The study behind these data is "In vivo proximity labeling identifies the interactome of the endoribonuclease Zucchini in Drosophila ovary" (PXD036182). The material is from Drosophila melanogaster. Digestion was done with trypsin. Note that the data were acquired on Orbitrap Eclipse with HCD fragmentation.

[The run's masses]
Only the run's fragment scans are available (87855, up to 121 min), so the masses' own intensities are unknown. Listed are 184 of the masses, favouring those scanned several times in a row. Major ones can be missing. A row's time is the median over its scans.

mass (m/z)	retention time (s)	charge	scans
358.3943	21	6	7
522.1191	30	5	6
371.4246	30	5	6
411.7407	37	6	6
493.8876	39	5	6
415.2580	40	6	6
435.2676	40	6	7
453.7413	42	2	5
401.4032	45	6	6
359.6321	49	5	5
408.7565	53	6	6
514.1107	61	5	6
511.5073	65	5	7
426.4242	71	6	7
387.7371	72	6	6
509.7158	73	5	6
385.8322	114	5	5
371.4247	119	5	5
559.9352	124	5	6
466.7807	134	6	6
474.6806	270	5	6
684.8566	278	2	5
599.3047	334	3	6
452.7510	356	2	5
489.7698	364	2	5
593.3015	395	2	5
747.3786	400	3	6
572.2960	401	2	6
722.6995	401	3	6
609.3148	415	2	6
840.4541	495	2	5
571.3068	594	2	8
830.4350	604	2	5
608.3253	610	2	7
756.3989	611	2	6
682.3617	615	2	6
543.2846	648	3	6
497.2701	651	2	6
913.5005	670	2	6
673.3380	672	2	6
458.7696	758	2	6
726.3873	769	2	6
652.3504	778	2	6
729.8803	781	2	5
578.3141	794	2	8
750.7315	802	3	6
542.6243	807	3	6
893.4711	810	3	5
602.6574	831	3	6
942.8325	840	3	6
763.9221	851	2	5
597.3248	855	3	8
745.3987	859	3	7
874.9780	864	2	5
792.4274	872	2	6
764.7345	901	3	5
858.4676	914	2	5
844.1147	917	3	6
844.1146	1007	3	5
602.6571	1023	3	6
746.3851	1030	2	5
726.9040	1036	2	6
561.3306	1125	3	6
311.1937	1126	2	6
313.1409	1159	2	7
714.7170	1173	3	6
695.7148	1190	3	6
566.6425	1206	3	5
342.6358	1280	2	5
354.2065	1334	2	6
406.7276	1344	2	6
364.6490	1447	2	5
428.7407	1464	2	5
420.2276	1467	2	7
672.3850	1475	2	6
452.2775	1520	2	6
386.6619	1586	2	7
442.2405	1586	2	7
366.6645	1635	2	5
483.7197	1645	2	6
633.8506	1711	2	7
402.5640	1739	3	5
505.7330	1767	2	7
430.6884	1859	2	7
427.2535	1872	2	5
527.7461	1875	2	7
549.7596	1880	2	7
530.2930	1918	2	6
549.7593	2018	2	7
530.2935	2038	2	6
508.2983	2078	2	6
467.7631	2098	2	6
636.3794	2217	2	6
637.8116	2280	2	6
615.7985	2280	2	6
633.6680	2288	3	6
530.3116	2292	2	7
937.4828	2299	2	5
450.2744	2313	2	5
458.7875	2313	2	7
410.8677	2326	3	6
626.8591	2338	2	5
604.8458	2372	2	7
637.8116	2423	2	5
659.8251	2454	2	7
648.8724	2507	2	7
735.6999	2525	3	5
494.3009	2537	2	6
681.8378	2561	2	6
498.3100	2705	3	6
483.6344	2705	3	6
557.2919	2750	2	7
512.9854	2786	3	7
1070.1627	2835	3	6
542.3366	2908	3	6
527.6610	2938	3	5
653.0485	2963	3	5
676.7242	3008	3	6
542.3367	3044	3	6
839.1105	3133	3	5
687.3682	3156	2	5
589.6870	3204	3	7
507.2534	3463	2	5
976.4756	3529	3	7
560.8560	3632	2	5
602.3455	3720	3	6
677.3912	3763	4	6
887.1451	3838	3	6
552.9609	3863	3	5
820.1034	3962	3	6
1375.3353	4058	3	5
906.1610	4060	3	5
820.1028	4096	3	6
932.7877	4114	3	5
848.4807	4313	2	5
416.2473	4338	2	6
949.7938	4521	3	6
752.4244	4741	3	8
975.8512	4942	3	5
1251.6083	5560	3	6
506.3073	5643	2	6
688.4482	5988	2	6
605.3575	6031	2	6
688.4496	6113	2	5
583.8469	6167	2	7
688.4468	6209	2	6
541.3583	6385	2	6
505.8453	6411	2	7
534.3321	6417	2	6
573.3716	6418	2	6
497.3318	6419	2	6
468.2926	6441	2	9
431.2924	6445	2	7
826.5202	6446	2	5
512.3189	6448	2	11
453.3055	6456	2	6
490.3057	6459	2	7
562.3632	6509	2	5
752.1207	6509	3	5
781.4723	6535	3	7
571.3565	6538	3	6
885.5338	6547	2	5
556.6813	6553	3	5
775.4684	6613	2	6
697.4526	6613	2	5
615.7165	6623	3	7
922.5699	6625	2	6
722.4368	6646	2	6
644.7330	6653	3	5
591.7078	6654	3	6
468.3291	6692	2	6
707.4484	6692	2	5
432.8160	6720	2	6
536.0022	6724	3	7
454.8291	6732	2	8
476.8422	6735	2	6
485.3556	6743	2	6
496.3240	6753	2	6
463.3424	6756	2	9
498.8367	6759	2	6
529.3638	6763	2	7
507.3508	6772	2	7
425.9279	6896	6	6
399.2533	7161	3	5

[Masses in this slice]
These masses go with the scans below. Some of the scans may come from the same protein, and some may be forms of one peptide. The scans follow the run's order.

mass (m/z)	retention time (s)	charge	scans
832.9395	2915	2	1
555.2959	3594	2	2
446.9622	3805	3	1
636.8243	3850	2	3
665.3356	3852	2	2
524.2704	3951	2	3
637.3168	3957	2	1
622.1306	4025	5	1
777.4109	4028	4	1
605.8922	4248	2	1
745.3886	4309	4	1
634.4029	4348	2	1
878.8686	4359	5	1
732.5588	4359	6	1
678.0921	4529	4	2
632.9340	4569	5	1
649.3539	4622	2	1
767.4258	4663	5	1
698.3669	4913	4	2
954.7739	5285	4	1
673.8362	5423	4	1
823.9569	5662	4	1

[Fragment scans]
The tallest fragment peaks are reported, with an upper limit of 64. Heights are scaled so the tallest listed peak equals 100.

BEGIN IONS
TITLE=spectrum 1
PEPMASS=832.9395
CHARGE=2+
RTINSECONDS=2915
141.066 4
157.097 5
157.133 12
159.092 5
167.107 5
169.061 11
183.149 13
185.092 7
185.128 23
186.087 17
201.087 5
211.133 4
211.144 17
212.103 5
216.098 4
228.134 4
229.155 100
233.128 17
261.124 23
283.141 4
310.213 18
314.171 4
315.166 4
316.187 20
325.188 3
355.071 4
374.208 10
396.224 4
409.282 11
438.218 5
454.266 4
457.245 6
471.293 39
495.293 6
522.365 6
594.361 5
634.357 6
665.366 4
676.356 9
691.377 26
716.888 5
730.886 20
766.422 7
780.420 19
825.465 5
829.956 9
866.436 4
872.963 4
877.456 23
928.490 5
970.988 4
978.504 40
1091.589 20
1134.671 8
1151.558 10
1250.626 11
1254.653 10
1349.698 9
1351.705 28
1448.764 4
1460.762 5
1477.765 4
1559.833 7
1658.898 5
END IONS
Assigned peaks: 471.293 (y(4)), 634.357 (y(5) +Y), 691.377 (y(6) +G), 877.456 (y(7) +W), 978.504 (y(8) +T), 1091.589 (y(9) +I), 1254.653 (y(10) +Y), 1351.705 (y(11) +P), 676.356 (y(11)++), 185.128 (b(2) +IA), 314.171 (b(3) +E), 454.266 (y(4)-NH3), 157.133 (a(2)), 325.188 (internal PNL), 374.208 (internal PYI), 159.092 (immonium W)
Call: IAEPYITWGYPNLK (0.99)
Source protein: Large ribosomal subunit protein uL30 (RpL7, P32100)

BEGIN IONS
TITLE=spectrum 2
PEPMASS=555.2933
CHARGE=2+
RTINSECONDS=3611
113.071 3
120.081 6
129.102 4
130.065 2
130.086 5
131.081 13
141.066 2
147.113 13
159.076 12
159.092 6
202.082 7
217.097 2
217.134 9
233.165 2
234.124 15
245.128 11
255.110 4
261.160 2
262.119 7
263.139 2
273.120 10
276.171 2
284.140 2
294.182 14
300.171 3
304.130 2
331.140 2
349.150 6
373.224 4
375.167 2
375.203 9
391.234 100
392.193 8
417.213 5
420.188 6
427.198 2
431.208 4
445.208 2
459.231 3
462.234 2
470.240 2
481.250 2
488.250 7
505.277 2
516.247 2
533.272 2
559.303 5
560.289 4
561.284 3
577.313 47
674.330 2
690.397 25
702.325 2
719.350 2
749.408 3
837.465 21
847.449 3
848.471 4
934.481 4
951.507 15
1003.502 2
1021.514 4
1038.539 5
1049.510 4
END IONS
Assigned peaks: 147.113 (y(1) +K), 294.182 (y(2) +F), 391.234 (y(3) +P), 577.313 (y(4) +W), 690.397 (y(5) +L), 837.465 (y(6) +F), 951.507 (y(7) +N), 1038.539 (y(8) +S), 159.076 (b(2) +AS), 273.120 (b(3) +N), 420.188 (b(4) +F), 533.272 (b(5) +L), 719.350 (b(6) +W), 129.102 (y(1)-H2O), 130.086 (y(1)-NH3), 276.171 (y(2)-H2O), 373.224 (y(3)-H2O), 559.303 (y(4)-H2O), 560.289 (y(4)-NH3), 934.481 (y(7)-NH3), 1021.514 (y(8)-NH3), 141.066 (b(2)-H2O), 255.110 (b(3)-H2O), 516.247 (b(5)-NH3), 702.325 (b(6)-NH3), 131.081 (a(2)), 392.193 (a(4)), 505.277 (a(5)), 202.082 (internal SN), 217.134 (internal PF-CO), 233.165 (internal FL-CO), 234.124 (internal NF-CO), 245.128 (internal PF), 261.160 (internal FL), 262.119 (internal NF), 284.140 (internal WP), 300.171 (internal LW), 331.140 (internal SNF-H2O), 349.150 (internal SNF), 375.203 (internal NFL), 431.208 (internal WPF), 462.234 (internal SNFL), 561.284 (internal NFLW), 120.081 (immonium F), 159.092 (immonium W)
Call: ASNFLWPFK (0.99)
Source protein: Large ribosomal subunit protein uL30 (RpL7, P32100)

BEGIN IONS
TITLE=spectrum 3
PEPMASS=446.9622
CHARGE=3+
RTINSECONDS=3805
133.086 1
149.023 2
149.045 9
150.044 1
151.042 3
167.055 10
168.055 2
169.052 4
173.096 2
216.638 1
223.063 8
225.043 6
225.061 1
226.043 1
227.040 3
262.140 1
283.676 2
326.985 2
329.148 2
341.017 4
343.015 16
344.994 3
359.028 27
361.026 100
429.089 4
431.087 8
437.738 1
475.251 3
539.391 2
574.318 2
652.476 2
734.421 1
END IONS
Assigned peaks: 262.140 (y(2) +DK), 475.251 (y(5) +GGV), 574.318 (y(6) +V), 539.391 (b(5)), 652.476 (b(6) +L)
Call: KALLLLLVGGVDK (0.90)
Source protein: DNA replication licensing factor Mcm7 (Mcm7, Q9XYU0)

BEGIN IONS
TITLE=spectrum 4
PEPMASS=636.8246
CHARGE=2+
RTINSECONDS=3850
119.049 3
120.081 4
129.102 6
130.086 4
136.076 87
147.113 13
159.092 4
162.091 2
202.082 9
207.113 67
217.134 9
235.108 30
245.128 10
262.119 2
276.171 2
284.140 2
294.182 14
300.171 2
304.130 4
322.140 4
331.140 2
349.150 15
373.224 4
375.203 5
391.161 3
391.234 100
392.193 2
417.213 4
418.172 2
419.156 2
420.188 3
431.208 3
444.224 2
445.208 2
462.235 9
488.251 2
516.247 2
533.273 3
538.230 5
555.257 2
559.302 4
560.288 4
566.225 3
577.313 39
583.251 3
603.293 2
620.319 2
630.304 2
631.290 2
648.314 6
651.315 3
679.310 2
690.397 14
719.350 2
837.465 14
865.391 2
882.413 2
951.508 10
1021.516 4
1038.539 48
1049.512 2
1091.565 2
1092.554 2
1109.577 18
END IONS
Compared with scan 2, this peptide measures about 163.06 Da heavier. Shared peaks include scan 2's y(1), y(2), y(3), y(4), y(5), y(6), y(7) and y(8). Moved by the same mass: scan 2's b(2) to 322.140 (b(3) here), b(4) to 583.251 (b(5) here), b(6) to 882.413 (b(7) here).
Assigned peaks: 147.113 (y(1) +K), 294.182 (y(2) +F), 391.234 (y(3) +P), 577.313 (y(4) +W), 690.397 (y(5) +L), 837.465 (y(6) +F), 951.508 (y(7) +N), 1038.539 (y(8) +S), 1109.577 (y(9) +A), 235.108 (b(2) +YA), 322.140 (b(3) +S), 583.251 (b(5) +NF), 882.413 (b(7) +LW), 129.102 (y(1)-H2O), 130.086 (y(1)-NH3), 276.171 (y(2)-H2O), 373.224 (y(3)-H2O), 559.302 (y(4)-H2O), 560.288 (y(4)-NH3), 1021.516 (y(8)-NH3), 1091.565 (y(9)-H2O), 1092.554 (y(9)-NH3), 304.130 (b(3)-H2O), 418.172 (b(4)-H2O), 419.156 (b(4)-NH3), 566.225 (b(5)-NH3), 679.310 (b(6)-NH3), 865.391 (b(7)-NH3), 207.113 (a(2)), 555.257 (a(5)), 202.082 (internal SN), 217.134 (internal PF-CO), 245.128 (internal PF), 262.119 (internal NF), 284.140 (internal WP), 300.171 (internal LW), 331.140 (internal SNF-H2O), 349.150 (internal SNF), 375.203 (internal NFL), 420.188 (internal ASNF), 431.208 (internal WPF), 462.235 (internal SNFL), 120.081 (immonium F), 136.076 (immonium Y), 159.092 (immonium W)
Call: YASNFLWPFK (0.99)
Source protein: Large ribosomal subunit protein uL30 (RpL7, P32100)

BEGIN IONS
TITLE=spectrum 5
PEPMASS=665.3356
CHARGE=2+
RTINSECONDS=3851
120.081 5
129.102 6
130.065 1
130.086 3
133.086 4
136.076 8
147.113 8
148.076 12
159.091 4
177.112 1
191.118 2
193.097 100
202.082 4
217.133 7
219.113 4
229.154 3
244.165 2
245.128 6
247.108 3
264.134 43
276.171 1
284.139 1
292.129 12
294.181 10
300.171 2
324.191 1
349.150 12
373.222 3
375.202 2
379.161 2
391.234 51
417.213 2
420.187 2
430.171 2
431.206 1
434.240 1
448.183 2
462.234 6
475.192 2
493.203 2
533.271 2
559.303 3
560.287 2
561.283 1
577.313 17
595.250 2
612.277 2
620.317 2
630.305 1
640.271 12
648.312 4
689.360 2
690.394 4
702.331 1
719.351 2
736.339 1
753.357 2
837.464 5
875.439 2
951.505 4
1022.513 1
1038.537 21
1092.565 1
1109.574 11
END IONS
Relative to scan 4, the neutral mass is about 57.02 Da heavier. Recurring here: scan 4's y(2), y(3), y(4), y(5), y(6), y(7), y(8) and y(9). Shifted by that mass: scan 4's b(2) to 292.129, b(3) to 379.161, b(5) to 640.271.
Assigned peaks: 147.113 (y(1) +K), 294.181 (y(2) +F), 391.234 (y(3) +P), 577.313 (y(4) +W), 690.394 (y(5) +L), 837.464 (y(6) +F), 951.505 (y(7) +N), 1038.537 (y(8) +S), 1109.574 (y(9) +A), 292.129 (b(2) +(+57.02)-YA), 379.161 (b(3) +S), 493.203 (b(4) +N), 640.271 (b(5) +F), 753.357 (b(6) +L), 129.102 (y(1)-H2O), 130.086 (y(1)-NH3), 276.171 (y(2)-H2O), 373.222 (y(3)-H2O), 559.303 (y(4)-H2O), 560.287 (y(4)-NH3), 475.192 (b(4)-H2O), 193.097 (a(1)), 264.134 (a(2)), 612.277 (a(5)), 202.082 (internal SN), 217.133 (internal PF-CO), 245.128 (internal PF), 284.139 (internal WP), 300.171 (internal LW), 349.150 (internal SNF), 375.202 (internal NFL), 420.187 (internal ASNF), 431.206 (internal WPF), 462.234 (internal SNFL), 561.283 (internal NFLW), 120.081 (immonium F), 136.076 (immonium Y), 159.091 (immonium W)
Call: (+57.02)-YASNFLWPFK (0.90)
Source protein: Large ribosomal subunit protein uL30 (RpL7, P32100)

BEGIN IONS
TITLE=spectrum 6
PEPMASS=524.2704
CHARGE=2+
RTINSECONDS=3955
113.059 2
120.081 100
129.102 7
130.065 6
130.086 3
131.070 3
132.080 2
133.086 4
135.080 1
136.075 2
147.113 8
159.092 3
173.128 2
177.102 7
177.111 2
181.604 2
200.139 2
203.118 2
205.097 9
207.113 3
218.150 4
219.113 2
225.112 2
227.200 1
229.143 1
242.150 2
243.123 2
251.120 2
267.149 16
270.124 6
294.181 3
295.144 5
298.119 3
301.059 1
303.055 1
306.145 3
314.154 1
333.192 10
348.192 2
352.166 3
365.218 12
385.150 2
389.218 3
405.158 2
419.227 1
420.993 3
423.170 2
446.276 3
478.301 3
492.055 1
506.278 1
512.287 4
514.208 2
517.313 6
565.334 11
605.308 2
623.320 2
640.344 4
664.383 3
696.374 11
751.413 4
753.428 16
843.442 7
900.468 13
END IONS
Assigned peaks: 147.113 (y(1) +K), 218.150 (y(2) +A), 365.218 (y(3) +F), 478.301 (y(4) +I), 565.334 (y(5) +S), 696.374 (y(6) +M), 843.442 (y(7) +F), 900.468 (y(8) +G), 205.097 (b(2) +FG), 352.166 (b(3) +F), 129.102 (y(1)-H2O), 130.086 (y(1)-NH3), 200.139 (y(2)-H2O), 348.192 (y(3)-NH3), 177.102 (a(2)), 219.113 (internal FA), 419.227 (internal SIFA), 423.170 (internal GFMS), 120.081 (immonium F)
Call: FGFMSIFAK (0.99)
Source protein: Dihydrolipoyllysine-residue succinyltransferase component of 2-oxoglutarate dehydrogenase complex, mitochondrial (Dlst, Q9VGQ1)

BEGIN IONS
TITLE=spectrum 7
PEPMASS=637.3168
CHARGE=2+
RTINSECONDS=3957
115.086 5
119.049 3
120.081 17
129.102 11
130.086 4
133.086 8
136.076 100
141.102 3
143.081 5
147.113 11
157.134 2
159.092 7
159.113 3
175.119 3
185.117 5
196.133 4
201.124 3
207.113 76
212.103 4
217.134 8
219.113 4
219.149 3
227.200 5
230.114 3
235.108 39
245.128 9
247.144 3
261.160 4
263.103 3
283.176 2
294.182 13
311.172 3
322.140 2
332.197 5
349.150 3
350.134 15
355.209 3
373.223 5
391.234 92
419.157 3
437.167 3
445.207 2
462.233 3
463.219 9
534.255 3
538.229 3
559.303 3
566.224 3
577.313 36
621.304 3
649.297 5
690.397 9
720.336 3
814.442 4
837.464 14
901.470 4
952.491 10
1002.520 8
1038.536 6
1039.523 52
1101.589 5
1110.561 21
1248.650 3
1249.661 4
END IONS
Relative to scan 4, the neutral mass is about 0.98 Da heavier. The peaks in common include that scan's b(2), b(3), y(1), y(2), y(3), y(4), y(5) and y(6). Shifted by that mass: scan 4's y(7) to 952.491, y(8) to 1039.523, y(9) to 1110.561.
Assigned peaks: 147.113 (y(1) +K), 294.182 (y(2) +F), 391.234 (y(3) +P), 577.313 (y(4) +W), 690.397 (y(5) +L), 837.464 (y(6) +F), 952.491 (y(7) +N(+0.98)), 1039.523 (y(8) +S), 1110.561 (y(9) +A), 235.108 (b(2) +YA), 322.140 (b(3) +S), 437.167 (b(4) +N(+0.98)), 129.102 (y(1)-H2O), 130.086 (y(1)-NH3), 373.223 (y(3)-H2O), 559.303 (y(4)-H2O), 419.157 (b(4)-H2O), 566.224 (b(5)-H2O), 207.113 (a(2)), 217.134 (internal PF-CO), 245.128 (internal PF), 261.160 (internal FL), 263.103 (internal N(+0.98)F), 350.134 (internal SN(+0.98)F), 463.219 (internal SN(+0.98)FL), 120.081 (immonium F), 136.076 (immonium Y), 159.092 (immonium W)
Call: YASN(+0.98)FLWPFK (0.99)
Source protein: Large ribosomal subunit protein uL30 (RpL7, P32100)

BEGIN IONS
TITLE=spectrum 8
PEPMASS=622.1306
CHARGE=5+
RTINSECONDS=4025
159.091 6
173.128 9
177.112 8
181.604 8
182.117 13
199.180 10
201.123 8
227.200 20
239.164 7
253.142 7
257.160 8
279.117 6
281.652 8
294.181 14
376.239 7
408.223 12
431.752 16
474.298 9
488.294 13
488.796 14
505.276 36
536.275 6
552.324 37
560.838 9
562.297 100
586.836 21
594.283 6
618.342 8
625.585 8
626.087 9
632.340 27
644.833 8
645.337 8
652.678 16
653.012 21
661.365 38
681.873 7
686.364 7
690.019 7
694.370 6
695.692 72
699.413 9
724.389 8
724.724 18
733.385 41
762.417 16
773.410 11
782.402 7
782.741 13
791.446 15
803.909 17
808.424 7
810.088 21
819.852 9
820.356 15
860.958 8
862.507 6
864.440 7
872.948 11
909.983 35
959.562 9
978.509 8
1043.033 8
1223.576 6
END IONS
Assigned peaks: 294.181 (y(2) +FK), 408.223 (y(3) +N), 505.276 (y(4) +P), 253.142 (y(4)++), 562.297 (y(5) +G), 281.652 (y(5)++), 661.365 (y(6) +V), 762.417 (y(7) +T), 644.833 (y(11)++), 694.370 (y(12)++ +V), 808.424 (y(14)++ +DL), 872.948 (y(15)++ +E), 431.752 (b(7)++), 488.294 (b(8)++ +I), 552.324 (b(9)++ +Q), 632.340 (b(10)++ +C(+57.02)), 681.873 (b(11)++ +V), 803.909 (b(13)++ +ED), 536.275 (b(13)+++), 909.983 (b(15)++ +LV), 978.509 (b(16)++ +H), 652.678 (b(16)+++), 1043.033 (b(17)++ +E), 695.692 (b(17)+++), 733.385 (b(18)+++ +I), 782.402 (b(19)+++ +F), 864.440 (y(15)-NH3++), 173.128 (internal TV-CO), 201.123 (internal TV), 488.796 (b(8)++ isotope), 645.337 (y(11)++ isotope), 653.012 (b(16)+++ isotope), 782.741 (b(19)+++ isotope)
Call: KLRQAHQIQC(+57.02)VEDLVHEIFTVGPNFK (0.99)
Source protein: Large ribosomal subunit protein uL30 (RpL7, P32100)

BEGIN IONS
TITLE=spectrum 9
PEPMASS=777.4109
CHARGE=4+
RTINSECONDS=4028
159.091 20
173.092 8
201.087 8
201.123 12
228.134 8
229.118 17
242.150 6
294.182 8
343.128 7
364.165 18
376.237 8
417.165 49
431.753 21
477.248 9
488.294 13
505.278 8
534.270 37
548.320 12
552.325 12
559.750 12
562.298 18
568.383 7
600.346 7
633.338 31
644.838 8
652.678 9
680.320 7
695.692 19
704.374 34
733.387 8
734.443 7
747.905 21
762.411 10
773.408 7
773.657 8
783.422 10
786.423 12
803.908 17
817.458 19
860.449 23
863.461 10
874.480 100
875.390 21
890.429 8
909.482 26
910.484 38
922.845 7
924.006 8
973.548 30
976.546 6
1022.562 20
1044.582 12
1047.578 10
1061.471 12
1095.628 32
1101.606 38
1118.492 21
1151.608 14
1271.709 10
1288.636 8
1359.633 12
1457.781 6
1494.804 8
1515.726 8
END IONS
Same neutral mass as scan 8, in a different charge state and at about the same time. The peaks in common include scan 8's b(16)+++, b(17)+++, b(18)+++, y(2), y(4), y(5), y(7) and y(11)++.
Assigned peaks: 294.182 (y(2) +FK), 505.278 (y(4) +PN), 562.298 (y(5) +G), 762.411 (y(7) +TV), 909.482 (y(8) +F), 1022.562 (y(9) +I), 1151.608 (y(10) +E), 644.838 (y(11)++ +H), 734.443 (b(6)), 431.753 (b(7)++ +Q), 488.294 (b(8)++ +I), 552.325 (b(9)++ +Q), 803.908 (b(13)++), 860.449 (b(14)++ +L), 652.678 (b(16)+++ +VH), 695.692 (b(17)+++ +E), 733.387 (b(18)+++ +I)
Call: KLRQAHQIQC(+57.02)VEDLVHEIFTVGPNFK (0.99)
Source protein: Large ribosomal subunit protein uL30 (RpL7, P32100)
Apparently also in the isolation window: VEAGSTC(+57.02)AVWGLGAVGLAVGLGC(+57.02)K (3+, m/z 778.06): 229.118 (b(2)), 364.165 (y(3)), 477.248 (y(4)), 534.270 (y(5)), 633.338 (y(6)), 704.374 (y(7)), 817.458 (y(8)), 874.480 (y(9)), 875.390 (b(9)), 973.548 (y(10)), 1044.582 (y(11)), 1061.471 (b(10)), 1101.606 (y(12)), 1118.492 (b(11)), 1271.709 (y(14)), 1359.633 (b(14)), 1457.781 (y(15)), 1515.726 (b(16))

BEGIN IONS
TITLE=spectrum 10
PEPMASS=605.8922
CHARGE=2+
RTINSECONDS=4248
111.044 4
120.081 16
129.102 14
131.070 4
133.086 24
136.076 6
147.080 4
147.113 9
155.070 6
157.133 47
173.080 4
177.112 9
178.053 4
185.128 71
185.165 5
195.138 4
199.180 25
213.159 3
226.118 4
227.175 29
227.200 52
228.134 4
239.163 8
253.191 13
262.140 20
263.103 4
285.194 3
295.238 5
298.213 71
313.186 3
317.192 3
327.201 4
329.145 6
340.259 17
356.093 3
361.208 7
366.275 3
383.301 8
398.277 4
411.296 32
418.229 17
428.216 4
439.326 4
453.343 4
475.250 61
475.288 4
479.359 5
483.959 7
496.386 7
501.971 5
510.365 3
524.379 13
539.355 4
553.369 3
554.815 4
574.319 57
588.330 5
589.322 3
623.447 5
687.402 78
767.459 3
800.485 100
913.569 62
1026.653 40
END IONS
Compared with scan 3, this peptide measures about 128.09 Da lighter. The peaks in common include that scan's y(2), y(5) and y(6). Moved by the same mass: that scan's b(5) to 411.296 (b(4) here), b(6) to 524.379 (b(5) here).
Assigned peaks: 147.113 (y(1) +K), 262.140 (y(2) +D), 361.208 (y(3) +V), 418.229 (y(4) +G), 475.250 (y(5) +G), 574.319 (y(6) +V), 687.402 (y(7) +L), 800.485 (y(8) +L), 913.569 (y(9) +L), 1026.653 (y(10) +L), 185.128 (b(2) +AL), 298.213 (b(3) +L), 411.296 (b(4) +L), 524.379 (b(5) +L), 129.102 (y(1)-H2O), 157.133 (a(2)), 383.301 (a(4)), 496.386 (a(5)), 185.165 (internal LV-CO), 199.180 (internal LL-CO), 213.159 (internal LV), 227.175 (internal LL), 313.186 (internal VGGV), 327.201 (internal LVGG), 329.145 (internal GGVD), 340.259 (internal LLL), 439.326 (internal LLLV), 453.343 (internal LLLL)
Call: ALLLLLVGGVDK (0.99)
Source protein: DNA replication licensing factor Mcm7 (Mcm7, Q9XYU0)

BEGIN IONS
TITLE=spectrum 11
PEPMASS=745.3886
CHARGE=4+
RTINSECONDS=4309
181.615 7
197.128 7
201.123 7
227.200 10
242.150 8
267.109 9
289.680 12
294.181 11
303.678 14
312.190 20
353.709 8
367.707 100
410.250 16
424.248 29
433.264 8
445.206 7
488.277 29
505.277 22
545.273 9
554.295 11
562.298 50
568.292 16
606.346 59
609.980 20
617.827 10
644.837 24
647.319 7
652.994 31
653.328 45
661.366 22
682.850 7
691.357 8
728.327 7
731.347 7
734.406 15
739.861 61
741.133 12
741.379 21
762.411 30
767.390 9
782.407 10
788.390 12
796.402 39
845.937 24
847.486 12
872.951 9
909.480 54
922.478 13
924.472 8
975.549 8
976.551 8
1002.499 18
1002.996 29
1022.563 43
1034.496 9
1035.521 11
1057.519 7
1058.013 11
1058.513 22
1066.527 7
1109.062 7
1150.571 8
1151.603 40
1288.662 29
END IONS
Relative to scan 9, the neutral mass is about 128.09 Da lighter. The peaks in common include scan 9's y(2), y(4), y(5), y(7), y(8), y(9), y(10) and y(11)++. Shifted by that mass, divided by the ion's charge: that scan's b(6) to 606.346 (b(5) here), b(7)++ to 367.707 (b(6)++ here), b(8)++ to 424.248 (b(7)++ here), b(9)++ to 488.277 (b(8)++ here), b(13)++ to 739.861 (b(12)++ here).
Assigned peaks: 294.181 (y(2) +FK), 505.277 (y(4) +PN), 562.298 (y(5) +G), 661.366 (y(6) +V), 762.411 (y(7) +T), 909.480 (y(8) +F), 1022.563 (y(9) +I), 1151.603 (y(10) +E), 1288.662 (y(11) +H), 644.837 (y(11)++), 872.951 (y(15)++), 922.478 (y(16)++ +V), 1002.499 (y(17)++ +C(+57.02)), 1066.527 (y(18)++ +Q), 606.346 (b(5)), 303.678 (b(5)++), 734.406 (b(6) +Q), 367.707 (b(6)++), 847.486 (b(7) +I), 424.248 (b(7)++), 975.549 (b(8) +Q), 488.277 (b(8)++), 568.292 (b(9)++ +C(+57.02)), 617.827 (b(10)++ +V), 739.861 (b(12)++ +ED), 796.402 (b(13)++ +L), 845.937 (b(14)++ +V), 609.980 (b(15)+++ +H), 652.994 (b(16)+++ +E), 1035.521 (b(17)++ +I), 1109.062 (b(18)++ +F), 545.273 (y(5)-NH3), 1057.519 (y(18)-H2O++), 1058.013 (y(18)-NH3++), 731.347 (b(12)-NH3++), 1150.571 (b(19)-H2O++), 741.133 (prec-NH3++++), 201.123 (internal TV), 242.150 (internal QI), 267.109 (internal HE), 653.328 (b(16)+++ isotope), 741.379 (prec-NH3++++ isotope), 976.551 (b(8) isotope), 1002.996 (y(17)++ isotope), 1058.513 (y(18)-NH3++ isotope)
Call: LRQAHQIQC(+57.02)VEDLVHEIFTVGPNFK (0.99)
Source protein: Large ribosomal subunit protein uL30 (RpL7, P32100)

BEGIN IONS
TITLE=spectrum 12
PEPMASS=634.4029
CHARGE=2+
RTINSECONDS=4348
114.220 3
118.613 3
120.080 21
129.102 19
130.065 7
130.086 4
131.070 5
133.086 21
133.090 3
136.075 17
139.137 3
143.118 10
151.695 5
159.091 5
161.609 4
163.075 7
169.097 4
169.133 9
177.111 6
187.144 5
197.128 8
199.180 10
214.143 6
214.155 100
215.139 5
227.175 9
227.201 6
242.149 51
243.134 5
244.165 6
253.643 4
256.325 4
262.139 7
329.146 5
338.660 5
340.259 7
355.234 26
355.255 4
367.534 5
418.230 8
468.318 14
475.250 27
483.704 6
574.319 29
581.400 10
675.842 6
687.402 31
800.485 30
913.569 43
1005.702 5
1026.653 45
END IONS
Relative to scan 10, this peptide measures about 57.02 Da heavier. The peaks in common include scan 10's y(2), y(4), y(5), y(6), y(7), y(8), y(9) and y(10). Shifted by that mass: scan 10's b(2) to 242.149, b(3) to 355.234, b(4) to 468.318, b(5) to 581.400.
Assigned peaks: 262.139 (y(2) +DK), 418.230 (y(4) +GV), 475.250 (y(5) +G), 574.319 (y(6) +V), 687.402 (y(7) +L), 800.485 (y(8) +L), 913.569 (y(9) +L), 1026.653 (y(10) +L), 242.149 (b(2) +(+57.02)-AL), 355.234 (b(3) +L), 468.318 (b(4) +L), 581.400 (b(5) +L), 129.102 (y(1)-H2O), 130.086 (y(1)-NH3), 214.155 (a(2)), 199.180 (internal LL-CO), 227.175 (internal LL), 329.146 (internal GGVD), 340.259 (internal LLL)
Call: (+57.02)-ALLLLLVGGVDK (0.65)
Source protein: DNA replication licensing factor Mcm7 (Mcm7, Q9XYU0), if the peptide is right

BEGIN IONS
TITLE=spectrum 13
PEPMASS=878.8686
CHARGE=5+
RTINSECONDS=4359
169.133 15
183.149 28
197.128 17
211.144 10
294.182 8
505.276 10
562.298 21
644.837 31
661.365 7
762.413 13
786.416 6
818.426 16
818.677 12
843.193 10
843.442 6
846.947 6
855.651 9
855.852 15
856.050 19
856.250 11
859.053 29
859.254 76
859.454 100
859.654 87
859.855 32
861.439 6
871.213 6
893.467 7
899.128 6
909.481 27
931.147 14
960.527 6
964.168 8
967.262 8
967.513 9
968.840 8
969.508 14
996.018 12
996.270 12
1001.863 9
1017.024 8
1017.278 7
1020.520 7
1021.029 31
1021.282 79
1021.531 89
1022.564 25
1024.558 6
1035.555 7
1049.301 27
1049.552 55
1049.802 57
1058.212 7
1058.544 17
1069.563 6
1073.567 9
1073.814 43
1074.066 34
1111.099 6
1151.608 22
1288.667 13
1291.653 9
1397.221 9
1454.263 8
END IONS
Against scan 8, the neutral mass is about 1283.69 Da heavier. Shared peaks include scan 8's y(2), y(4), y(5), y(6), y(7) and y(11)++. Moved by the same mass, divided by the ion's charge: scan 8's b(13)+++ to 964.168 (b(24)+++ here).
Assigned peaks: 294.182 (y(2) +FK), 505.276 (y(4) +PN), 562.298 (y(5) +G), 661.365 (y(6) +V), 762.413 (y(7) +T), 909.481 (y(8) +F), 1022.564 (y(9) +I), 1151.608 (y(10) +E), 1288.667 (y(11) +H), 644.837 (y(11)++), 859.053 (y(36)^5), 197.128 (b(2) +VP), 964.168 (b(24)+++), 1001.863 (b(25)+++ +L), 169.133 (a(2)), 859.254 (y(36)^5 isotope), 859.454 (y(36)^5 2nd isotope), 859.654 (y(36)^5 3rd isotope)
Call: VPITDNFVIERKLRQAHQIQC(+57.02)VEDLVHEIFTVGPNFK (0.90)
Source protein: Large ribosomal subunit protein uL30 (RpL7, P32100)

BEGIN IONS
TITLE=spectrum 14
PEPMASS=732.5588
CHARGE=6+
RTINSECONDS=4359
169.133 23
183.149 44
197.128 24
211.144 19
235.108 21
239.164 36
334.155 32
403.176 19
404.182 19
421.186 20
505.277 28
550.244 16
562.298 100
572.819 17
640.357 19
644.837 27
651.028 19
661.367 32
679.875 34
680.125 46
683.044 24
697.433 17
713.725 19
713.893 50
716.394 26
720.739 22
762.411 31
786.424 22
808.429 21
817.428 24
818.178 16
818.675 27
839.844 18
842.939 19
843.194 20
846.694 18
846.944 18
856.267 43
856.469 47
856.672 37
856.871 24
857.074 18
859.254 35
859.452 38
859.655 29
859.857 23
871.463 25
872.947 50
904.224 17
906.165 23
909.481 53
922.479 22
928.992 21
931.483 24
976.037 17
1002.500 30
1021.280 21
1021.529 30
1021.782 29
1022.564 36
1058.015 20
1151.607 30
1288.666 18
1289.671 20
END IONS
Same neutral mass as scan 13, at another charge and at about the same time. Recurring here: scan 13's y(5), y(6), y(7), y(8), y(9), y(10), y(11) and y(11)++.
Assigned peaks: 505.277 (y(4)), 562.298 (y(5) +G), 661.367 (y(6) +V), 762.411 (y(7) +T), 909.481 (y(8) +F), 1022.564 (y(9) +I), 1151.607 (y(10) +E), 1288.666 (y(11) +H), 644.837 (y(11)++), 808.429 (y(14)++ +DLV), 872.947 (y(15)++ +E), 922.479 (y(16)++ +V), 1002.500 (y(17)++ +C(+57.02)), 197.128 (b(2) +VP), 1058.015 (y(18)-NH3++), 169.133 (a(2)), 1289.671 (y(11) isotope)
Call: VPITDNFVIERKLRQAHQIQC(+57.02)VEDLVHEIFTVGPNFK (0.90)
Source protein: Large ribosomal subunit protein uL30 (RpL7, P32100)

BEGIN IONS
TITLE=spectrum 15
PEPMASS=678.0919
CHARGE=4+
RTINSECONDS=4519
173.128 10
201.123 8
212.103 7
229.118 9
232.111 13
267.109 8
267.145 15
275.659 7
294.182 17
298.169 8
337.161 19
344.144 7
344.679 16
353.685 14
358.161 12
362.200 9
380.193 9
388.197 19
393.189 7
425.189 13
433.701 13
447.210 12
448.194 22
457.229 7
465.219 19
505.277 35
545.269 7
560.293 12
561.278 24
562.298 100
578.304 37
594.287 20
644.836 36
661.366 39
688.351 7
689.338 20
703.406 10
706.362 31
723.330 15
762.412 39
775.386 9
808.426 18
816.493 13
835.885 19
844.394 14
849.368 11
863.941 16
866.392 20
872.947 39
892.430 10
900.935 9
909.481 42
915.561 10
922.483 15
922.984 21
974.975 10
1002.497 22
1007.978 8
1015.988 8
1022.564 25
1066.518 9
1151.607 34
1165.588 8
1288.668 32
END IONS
Compared with scan 11, the neutral mass is about 269.19 Da lighter. Recurring here: scan 11's y(9), y(10), y(11), y(11)++, y(15)++, y(16)++, y(17)++ and y(18)++. Shifted by that mass, divided by the ion's charge: that scan's b(5) to 337.161 (b(3) here), b(6) to 465.219 (b(4) here), b(7) to 578.304 (b(5) here), b(8) to 706.362 (b(6) here), b(8)++ to 353.685 (b(6)++ here).
Assigned peaks: 294.182 (y(2) +FK), 505.277 (y(4) +PN), 562.298 (y(5) +G), 661.366 (y(6) +V), 762.412 (y(7) +T), 909.481 (y(8) +F), 1022.564 (y(9) +I), 1151.607 (y(10) +E), 1288.668 (y(11) +H), 644.836 (y(11)++), 808.426 (y(14)++ +DLV), 872.947 (y(15)++ +E), 922.483 (y(16)++ +V), 1002.497 (y(17)++ +C(+57.02)), 1066.518 (y(18)++ +Q), 337.161 (b(3) +QAH), 465.219 (b(4) +Q), 578.304 (b(5) +I), 706.362 (b(6) +Q), 353.685 (b(6)++), 866.392 (b(7) +C(+57.02)), 433.701 (b(7)++), 844.394 (b(14)++), 900.935 (b(15)++ +I), 545.269 (y(5)-NH3), 863.941 (y(15)-H2O++), 447.210 (b(4)-H2O), 448.194 (b(4)-NH3), 560.293 (b(5)-H2O), 561.278 (b(5)-NH3), 688.351 (b(6)-H2O), 689.338 (b(6)-NH3), 344.679 (b(6)-H2O++), 849.368 (b(7)-NH3), 425.189 (b(7)-NH3++), 835.885 (b(14)-NH3++), 892.430 (b(15)-NH3++), 1015.988 (b(17)-H2O++), 173.128 (internal TV-CO), 201.123 (internal TV), 212.103 (internal PN), 229.118 (internal VE), 267.109 (internal HE), 344.144 (internal VED), 358.161 (internal EDL), 380.193 (internal HEI), 457.229 (internal VEDL), 922.984 (y(16)++ isotope)
Call: QAHQIQC(+57.02)VEDLVHEIFTVGPNFK (0.99)
Source protein: Large ribosomal subunit protein uL30 (RpL7, P32100)

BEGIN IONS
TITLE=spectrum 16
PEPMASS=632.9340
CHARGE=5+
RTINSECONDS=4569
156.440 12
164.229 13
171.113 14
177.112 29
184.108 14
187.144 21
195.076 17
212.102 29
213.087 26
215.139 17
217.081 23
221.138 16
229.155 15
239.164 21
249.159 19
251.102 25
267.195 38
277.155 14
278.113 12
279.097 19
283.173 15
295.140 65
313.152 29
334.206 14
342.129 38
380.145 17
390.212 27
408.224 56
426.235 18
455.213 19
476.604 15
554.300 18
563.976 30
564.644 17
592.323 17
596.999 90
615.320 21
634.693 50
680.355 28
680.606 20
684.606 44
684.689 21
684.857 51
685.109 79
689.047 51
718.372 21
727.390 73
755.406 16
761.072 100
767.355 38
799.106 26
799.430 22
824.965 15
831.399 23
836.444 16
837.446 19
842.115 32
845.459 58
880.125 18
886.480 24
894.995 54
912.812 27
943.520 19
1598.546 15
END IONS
Assigned peaks: 845.459 (y(14)++), 563.976 (y(14)+++), 894.995 (y(15)++ +V), 596.999 (y(15)+++), 634.693 (y(16)+++ +I), 689.047 (y(17)+++ +Y), 727.390 (y(18)+++ +D), 761.072 (y(19)+++ +T), 880.125 (y(22)+++ +DEL), 212.102 (b(2) +NP), 313.152 (b(3) +T), 426.235 (b(4) +I), 767.355 (b(7) +PDE), 886.480 (y(15)-NH3++), 195.076 (b(2)-NH3), 295.140 (b(3)-H2O), 408.224 (b(4)-H2O), 184.108 (a(2)), 187.144 (internal TI-CO), 213.087 (internal PD), 215.139 (internal TI), 217.081 (internal TD), 249.159 (internal YI-CO), 251.102 (internal DY-CO), 277.155 (internal YI), 279.097 (internal DY), 342.129 (internal PDE), 380.145 (internal TDY), 455.213 (internal IPDE)
Call: NPTIPDELTDYIVGAYVELRREARNQK (0.90)
Source protein: DNA replication licensing factor Mcm7 (Mcm7, Q9XYU0)

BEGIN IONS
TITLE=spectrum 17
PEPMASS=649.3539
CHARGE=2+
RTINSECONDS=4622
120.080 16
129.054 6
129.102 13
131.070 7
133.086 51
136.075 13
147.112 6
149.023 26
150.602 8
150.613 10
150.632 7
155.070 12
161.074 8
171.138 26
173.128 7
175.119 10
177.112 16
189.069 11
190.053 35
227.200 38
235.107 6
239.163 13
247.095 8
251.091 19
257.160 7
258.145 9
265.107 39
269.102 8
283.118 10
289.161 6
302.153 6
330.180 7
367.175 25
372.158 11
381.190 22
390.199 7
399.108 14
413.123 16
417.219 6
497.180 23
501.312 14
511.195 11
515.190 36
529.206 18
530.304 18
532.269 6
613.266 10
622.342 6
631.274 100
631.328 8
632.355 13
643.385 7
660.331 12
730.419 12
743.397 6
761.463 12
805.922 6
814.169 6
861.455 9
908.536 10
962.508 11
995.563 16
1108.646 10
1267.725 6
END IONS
Assigned peaks: 175.119 (y(1) +R), 289.161 (y(2) +N), 501.312 (y(4) +IV), 761.463 (y(6) +LF), 908.536 (y(7) +F), 995.563 (y(8) +S), 1108.646 (y(9) +I), 190.053 (b(1) +(+42.01)-M(+15.99)), 372.158 (b(3)-H2O), 120.080 (immonium F)
Call: (+42.01)-M(+15.99)ISFLFIVNR (0.90)
Source protein: Guanylate kinase (oya, Q9VTB3)
Apparently also in the isolation window: GMLAYAYNVTMSLIQNR (3+, m/z 648.99): 189.069 (b(2)), 302.153 (b(3)), 417.219 (y(3)), 530.304 (y(4)), 643.385 (y(5)), 730.419 (y(6)), 861.455 (y(7)), 962.508 (y(8))

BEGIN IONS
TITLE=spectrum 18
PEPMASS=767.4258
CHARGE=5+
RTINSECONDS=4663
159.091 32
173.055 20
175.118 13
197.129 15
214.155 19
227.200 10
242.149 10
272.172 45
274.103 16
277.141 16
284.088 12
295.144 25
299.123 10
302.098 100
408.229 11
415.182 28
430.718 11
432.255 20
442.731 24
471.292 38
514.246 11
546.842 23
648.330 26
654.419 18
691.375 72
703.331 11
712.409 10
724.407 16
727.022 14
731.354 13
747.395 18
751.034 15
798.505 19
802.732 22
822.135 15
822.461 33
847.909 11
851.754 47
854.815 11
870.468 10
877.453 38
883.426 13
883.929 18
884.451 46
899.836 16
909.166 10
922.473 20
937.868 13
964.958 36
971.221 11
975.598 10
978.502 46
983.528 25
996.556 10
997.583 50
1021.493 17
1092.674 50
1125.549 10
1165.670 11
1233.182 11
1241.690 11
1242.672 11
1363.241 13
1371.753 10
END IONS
Relative to scan 1, the neutral mass is about 2168.23 Da heavier. Shared peaks include scan 1's y(4), y(6), y(7) and y(8).
Assigned peaks: 471.292 (y(4)), 691.375 (y(6) +GY), 877.453 (y(7) +W), 978.502 (y(8) +T), 242.149 (b(2) +QI), 1241.690 (b(11)), 1371.753 (b(24)++), 430.718 (y(7)-NH3++), 996.556 (b(9)-H2O), 712.409 (b(13)-NH3++), 1233.182 (b(22)-NH3++), 1363.241 (b(24)-NH3++), 214.155 (a(2)), 159.091 (immonium W)
Call: QINNGVFIKLNKATINMLRIAEPYITWGYPNLK (0.60)
Source protein: Large ribosomal subunit protein uL30 (RpL7, P32100), if the peptide is right
Apparently also in the isolation window: DGEIVFGVAHIYASFNDTFVHVTDLSGR (4+, m/z 767.38): 173.055 (b(2)), 175.118 (y(1)), 302.098 (b(3)), 415.182 (b(4)), 432.255 (y(4)), 514.246 (b(5)), 648.330 (y(6)), 747.395 (y(7)), 884.451 (y(8)), 983.528 (y(9))

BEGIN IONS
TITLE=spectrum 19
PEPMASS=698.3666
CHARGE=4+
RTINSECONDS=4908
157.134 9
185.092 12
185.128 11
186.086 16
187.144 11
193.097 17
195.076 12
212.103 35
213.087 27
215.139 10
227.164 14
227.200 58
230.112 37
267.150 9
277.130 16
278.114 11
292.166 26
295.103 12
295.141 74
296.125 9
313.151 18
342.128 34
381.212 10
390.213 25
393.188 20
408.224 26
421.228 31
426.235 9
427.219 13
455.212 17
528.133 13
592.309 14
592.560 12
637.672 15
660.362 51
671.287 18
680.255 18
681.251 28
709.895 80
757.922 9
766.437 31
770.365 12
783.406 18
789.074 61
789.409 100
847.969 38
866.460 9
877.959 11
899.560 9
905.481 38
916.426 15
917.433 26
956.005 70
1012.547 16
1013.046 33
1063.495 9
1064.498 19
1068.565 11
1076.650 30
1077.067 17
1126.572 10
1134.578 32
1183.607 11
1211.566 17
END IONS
Relative to scan 16, the neutral mass is about 370.20 Da lighter. The peaks in common include scan 16's b(2), b(3) and b(4). Shifted by that mass, divided by the ion's charge: scan 16's y(14)++ to 660.362 (y(11)++ here), y(15)++ to 709.895 (y(12)++ here), y(19)+++ to 637.672 (y(16)+++ here).
Assigned peaks: 660.362 (y(11)++), 709.895 (y(12)++ +V), 766.437 (y(13)++ +I), 847.969 (y(14)++ +Y), 905.481 (y(15)++ +D), 956.005 (y(16)++ +T), 637.672 (y(16)+++), 1012.547 (y(17)++ +L), 1077.067 (y(18)++ +E), 1134.578 (y(19)++ +D), 789.074 (y(20)+++ +P), 212.103 (b(2) +NP), 313.151 (b(3) +T), 426.235 (b(4) +I), 757.922 (y(13)-NH3++), 1068.565 (y(18)-NH3++), 195.076 (b(2)-NH3), 295.141 (b(3)-H2O), 296.125 (b(3)-NH3), 408.224 (b(4)-H2O), 185.092 (internal PD-CO), 187.144 (internal TI-CO), 213.087 (internal PD), 215.139 (internal TI), 342.128 (internal PDE), 427.219 (internal TIPD), 455.212 (internal IPDE), 671.287 (internal PDELTD), 789.409 (y(20)+++ isotope), 1013.046 (y(17)++ isotope)
Call: NPTIPDELTDYIVGAYVELRREAR (0.99)
Source protein: DNA replication licensing factor Mcm7 (Mcm7, Q9XYU0)

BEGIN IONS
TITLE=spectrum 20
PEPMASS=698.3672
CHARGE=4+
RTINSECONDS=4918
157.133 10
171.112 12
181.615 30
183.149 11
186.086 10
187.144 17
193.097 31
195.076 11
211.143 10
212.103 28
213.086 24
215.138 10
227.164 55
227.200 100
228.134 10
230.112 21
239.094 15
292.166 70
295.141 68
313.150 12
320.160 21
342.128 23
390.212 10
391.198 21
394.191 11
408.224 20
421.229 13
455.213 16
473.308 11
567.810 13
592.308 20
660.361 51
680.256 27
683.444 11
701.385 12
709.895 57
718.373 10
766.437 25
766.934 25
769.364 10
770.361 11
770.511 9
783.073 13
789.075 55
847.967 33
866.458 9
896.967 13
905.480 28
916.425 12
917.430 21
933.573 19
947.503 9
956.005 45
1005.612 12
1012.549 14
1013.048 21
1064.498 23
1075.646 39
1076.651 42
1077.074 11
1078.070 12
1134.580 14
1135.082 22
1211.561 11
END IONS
The same precursor as scan 19 and at about the same time. Shared peaks include that scan's y(13)++, y(14)++, y(15)++, y(16)++, y(17)++, y(18)++, y(19)++ and y(20)+++.
Assigned peaks: 660.361 (y(11)++), 709.895 (y(12)++ +V), 766.437 (y(13)++ +I), 847.967 (y(14)++ +Y), 905.480 (y(15)++ +D), 956.005 (y(16)++ +T), 1012.549 (y(17)++ +L), 1077.074 (y(18)++ +E), 1134.580 (y(19)++ +D), 789.075 (y(20)+++ +P), 212.103 (b(2) +NP), 313.150 (b(3) +T), 701.385 (y(12)-NH3++), 896.967 (y(15)-NH3++), 195.076 (b(2)-NH3), 295.141 (b(3)-H2O), 408.224 (b(4)-H2O), 228.134 (internal VGA), 342.128 (internal PDE), 391.198 (internal VGAY), 455.213 (internal IPDE), 766.934 (y(13)++ isotope), 1013.048 (y(17)++ isotope), 1135.082 (y(19)++ isotope)
Call: NPTIPDELTDYIVGAYVELRREAR (0.99)
Source protein: DNA replication licensing factor Mcm7 (Mcm7, Q9XYU0)

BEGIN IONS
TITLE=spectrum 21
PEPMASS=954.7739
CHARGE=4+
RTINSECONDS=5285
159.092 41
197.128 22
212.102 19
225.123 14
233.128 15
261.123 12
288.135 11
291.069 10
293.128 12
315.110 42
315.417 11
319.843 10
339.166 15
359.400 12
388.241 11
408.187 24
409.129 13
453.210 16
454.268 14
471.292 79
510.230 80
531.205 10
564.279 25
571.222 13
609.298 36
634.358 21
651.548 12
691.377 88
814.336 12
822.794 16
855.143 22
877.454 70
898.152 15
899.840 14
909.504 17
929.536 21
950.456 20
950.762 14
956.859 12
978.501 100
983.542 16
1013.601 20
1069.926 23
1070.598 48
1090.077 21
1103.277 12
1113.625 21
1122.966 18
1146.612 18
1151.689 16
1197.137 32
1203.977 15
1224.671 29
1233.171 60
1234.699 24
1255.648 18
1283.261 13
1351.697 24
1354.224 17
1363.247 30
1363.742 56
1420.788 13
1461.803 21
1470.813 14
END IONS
Compared with scan 1, the neutral mass is about 2151.20 Da heavier. Shared peaks include that scan's y(4), y(5), y(6), y(7), y(8) and y(11).
Assigned peaks: 471.292 (y(4)), 634.358 (y(5) +Y), 691.377 (y(6) +G), 877.454 (y(7) +W), 978.501 (y(8) +T), 1351.697 (y(11) +PYI), 1090.077 (y(18)++), 1146.612 (y(19)++ +I), 1197.137 (y(20)++ +T), 1069.926 (y(27)+++), 225.123 (b(2) +(-17.03)-QI), 339.166 (b(3) +N), 453.210 (b(4) +N), 510.230 (b(5) +G), 609.298 (b(6) +V), 1224.671 (b(11)), 1363.247 (b(24)++), 454.268 (y(4)-NH3), 1461.803 (b(26)-NH3++), 197.128 (a(2)), 212.102 (internal PN), 233.128 (internal PY-CO), 261.123 (internal PY), 288.135 (internal TW), 564.279 (internal YITW), 159.092 (immonium W), 1363.742 (b(24)++ isotope)
Call: (-17.03)-QINNGVFIKLNKATINMLRIAEPYITWGYPNLK (0.99)
Source protein: Large ribosomal subunit protein uL30 (RpL7, P32100)

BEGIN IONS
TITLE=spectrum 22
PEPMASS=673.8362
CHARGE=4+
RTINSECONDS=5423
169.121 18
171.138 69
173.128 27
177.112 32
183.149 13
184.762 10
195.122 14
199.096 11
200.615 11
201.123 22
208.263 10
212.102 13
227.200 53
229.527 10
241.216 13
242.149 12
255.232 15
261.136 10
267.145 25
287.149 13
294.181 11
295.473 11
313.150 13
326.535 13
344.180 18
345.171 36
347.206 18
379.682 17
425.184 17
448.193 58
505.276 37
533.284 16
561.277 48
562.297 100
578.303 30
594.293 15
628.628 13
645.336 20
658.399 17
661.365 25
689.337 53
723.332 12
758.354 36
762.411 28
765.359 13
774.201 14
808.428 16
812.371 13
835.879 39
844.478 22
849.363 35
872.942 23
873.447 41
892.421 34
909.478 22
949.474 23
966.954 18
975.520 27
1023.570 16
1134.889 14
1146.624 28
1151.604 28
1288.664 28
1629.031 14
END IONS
Compared with scan 15, the neutral mass is about 17.02 Da lighter. Shared peaks include scan 15's y(5), y(6), y(7), y(8), y(10), y(11), y(14)++ and y(15)++. Shifted by that mass, divided by the ion's charge: that scan's b(4) to 448.193, b(5) to 561.277, b(6) to 689.337, b(6)++ to 345.171, b(7) to 849.363.
Assigned peaks: 294.181 (y(2) +FK), 505.276 (y(4) +PN), 562.297 (y(5) +G), 661.365 (y(6) +V), 762.411 (y(7) +T), 909.478 (y(8) +F), 1151.604 (y(10) +EI), 1288.664 (y(11) +H), 808.428 (y(14)++ +DLV), 872.942 (y(15)++ +E), 448.193 (b(4)), 561.277 (b(5) +I), 689.337 (b(6) +Q), 345.171 (b(6)++), 849.363 (b(7) +C(+57.02)), 425.184 (b(7)++), 835.879 (b(14)++), 892.421 (b(15)++ +I), 533.284 (a(5)), 173.128 (internal TV-CO), 201.123 (internal TV), 212.102 (internal PN), 242.149 (internal QI), 873.447 (y(15)++ isotope)
Call: (-17.03)-QAHQIQC(+57.02)VEDLVHEIFTVGPNFK (0.99)
Source protein: Large ribosomal subunit protein uL30 (RpL7, P32100)

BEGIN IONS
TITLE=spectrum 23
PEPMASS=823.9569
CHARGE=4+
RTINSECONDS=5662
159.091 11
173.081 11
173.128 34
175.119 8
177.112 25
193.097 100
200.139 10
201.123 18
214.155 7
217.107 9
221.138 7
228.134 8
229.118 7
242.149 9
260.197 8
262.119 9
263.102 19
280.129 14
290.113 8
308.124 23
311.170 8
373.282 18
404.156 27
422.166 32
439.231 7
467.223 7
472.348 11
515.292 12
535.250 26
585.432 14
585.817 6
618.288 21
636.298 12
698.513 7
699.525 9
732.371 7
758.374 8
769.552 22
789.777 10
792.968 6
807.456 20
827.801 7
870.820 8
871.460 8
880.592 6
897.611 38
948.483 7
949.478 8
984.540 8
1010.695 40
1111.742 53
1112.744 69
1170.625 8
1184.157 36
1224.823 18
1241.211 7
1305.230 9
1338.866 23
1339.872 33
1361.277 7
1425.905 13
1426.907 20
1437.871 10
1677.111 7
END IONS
Assigned peaks: 175.119 (y(1) +R), 515.292 (y(4) +KPD), 758.374 (y(6) +QD), 871.460 (y(7) +I), 984.540 (y(8) +L), 1170.625 (y(9) +W), 585.817 (y(9)++), 1184.157 (y(20)++), 789.777 (y(20)+++), 1361.277 (y(23)++ +IQL), 201.123 (b(2) +TV), 173.128 (a(2)), 159.091 (immonium W)
Call: TVEQNIQLPAALLSRFDLLWLIQDKPDR (0.90)
Source protein: DNA replication licensing factor Mcm7 (Mcm7, Q9XYU0)

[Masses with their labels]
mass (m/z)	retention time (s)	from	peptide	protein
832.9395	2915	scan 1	IAEPYITWGYPNLK	RpL7
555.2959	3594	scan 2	ASNFLWPFK	RpL7
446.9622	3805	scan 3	KALLLLLVGGVDK	Mcm7
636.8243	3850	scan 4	YASNFLWPFK	RpL7
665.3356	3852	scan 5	(+57.02)-YASNFLWPFK	RpL7
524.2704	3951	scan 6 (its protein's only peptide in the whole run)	FGFMSIFAK	Dlst (rests on one peptide)
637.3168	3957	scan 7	YASN(+0.98)FLWPFK	RpL7
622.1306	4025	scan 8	KLRQAHQIQC(+57.02)VEDLVHEIFTVGPNFK	RpL7
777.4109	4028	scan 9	KLRQAHQIQC(+57.02)VEDLVHEIFTVGPNFK	RpL7
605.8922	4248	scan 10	ALLLLLVGGVDK	Mcm7
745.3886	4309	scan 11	LRQAHQIQC(+57.02)VEDLVHEIFTVGPNFK	RpL7
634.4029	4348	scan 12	(+57.02)-ALLLLLVGGVDK (uncertain)	Mcm7, if the peptide is right
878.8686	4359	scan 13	VPITDNFVIERKLRQAHQIQC(+57.02)VEDLVHEIFTVGPNFK	RpL7
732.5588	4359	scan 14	VPITDNFVIERKLRQAHQIQC(+57.02)VEDLVHEIFTVGPNFK	RpL7
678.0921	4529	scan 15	QAHQIQC(+57.02)VEDLVHEIFTVGPNFK	RpL7
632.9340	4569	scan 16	NPTIPDELTDYIVGAYVELRREARNQK	Mcm7
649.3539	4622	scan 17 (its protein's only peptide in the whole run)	(+42.01)-M(+15.99)ISFLFIVNR	oya (rests on one peptide)
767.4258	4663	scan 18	QINNGVFIKLNKATINMLRIAEPYITWGYPNLK (uncertain)	RpL7, if the peptide is right
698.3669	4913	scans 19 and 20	NPTIPDELTDYIVGAYVELRREAR	Mcm7
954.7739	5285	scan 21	(-17.03)-QINNGVFIKLNKATINMLRIAEPYITWGYPNLK	RpL7
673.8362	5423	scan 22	(-17.03)-QAHQIQC(+57.02)VEDLVHEIFTVGPNFK	RpL7
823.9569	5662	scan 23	TVEQNIQLPAALLSRFDLLWLIQDKPDR	Mcm7

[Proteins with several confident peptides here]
- Scans 1, 2, 4, 5, 7, 8, 9, 11, 13, 14, 15, 21 and 22: 8 peptides of Large ribosomal subunit protein uL30 (RpL7, P32100). These scans cover residues 119-151 and 170-216 of its 252 residues. Scan 18 may belong here too.
- Scans 3, 10, 16, 19, 20 and 23: 5 peptides of DNA replication licensing factor Mcm7 (Mcm7, Q9XYU0). These scans cover residues 352-364, 500-527 and 570-596 of its 720 residues. Scan 12 may belong here too.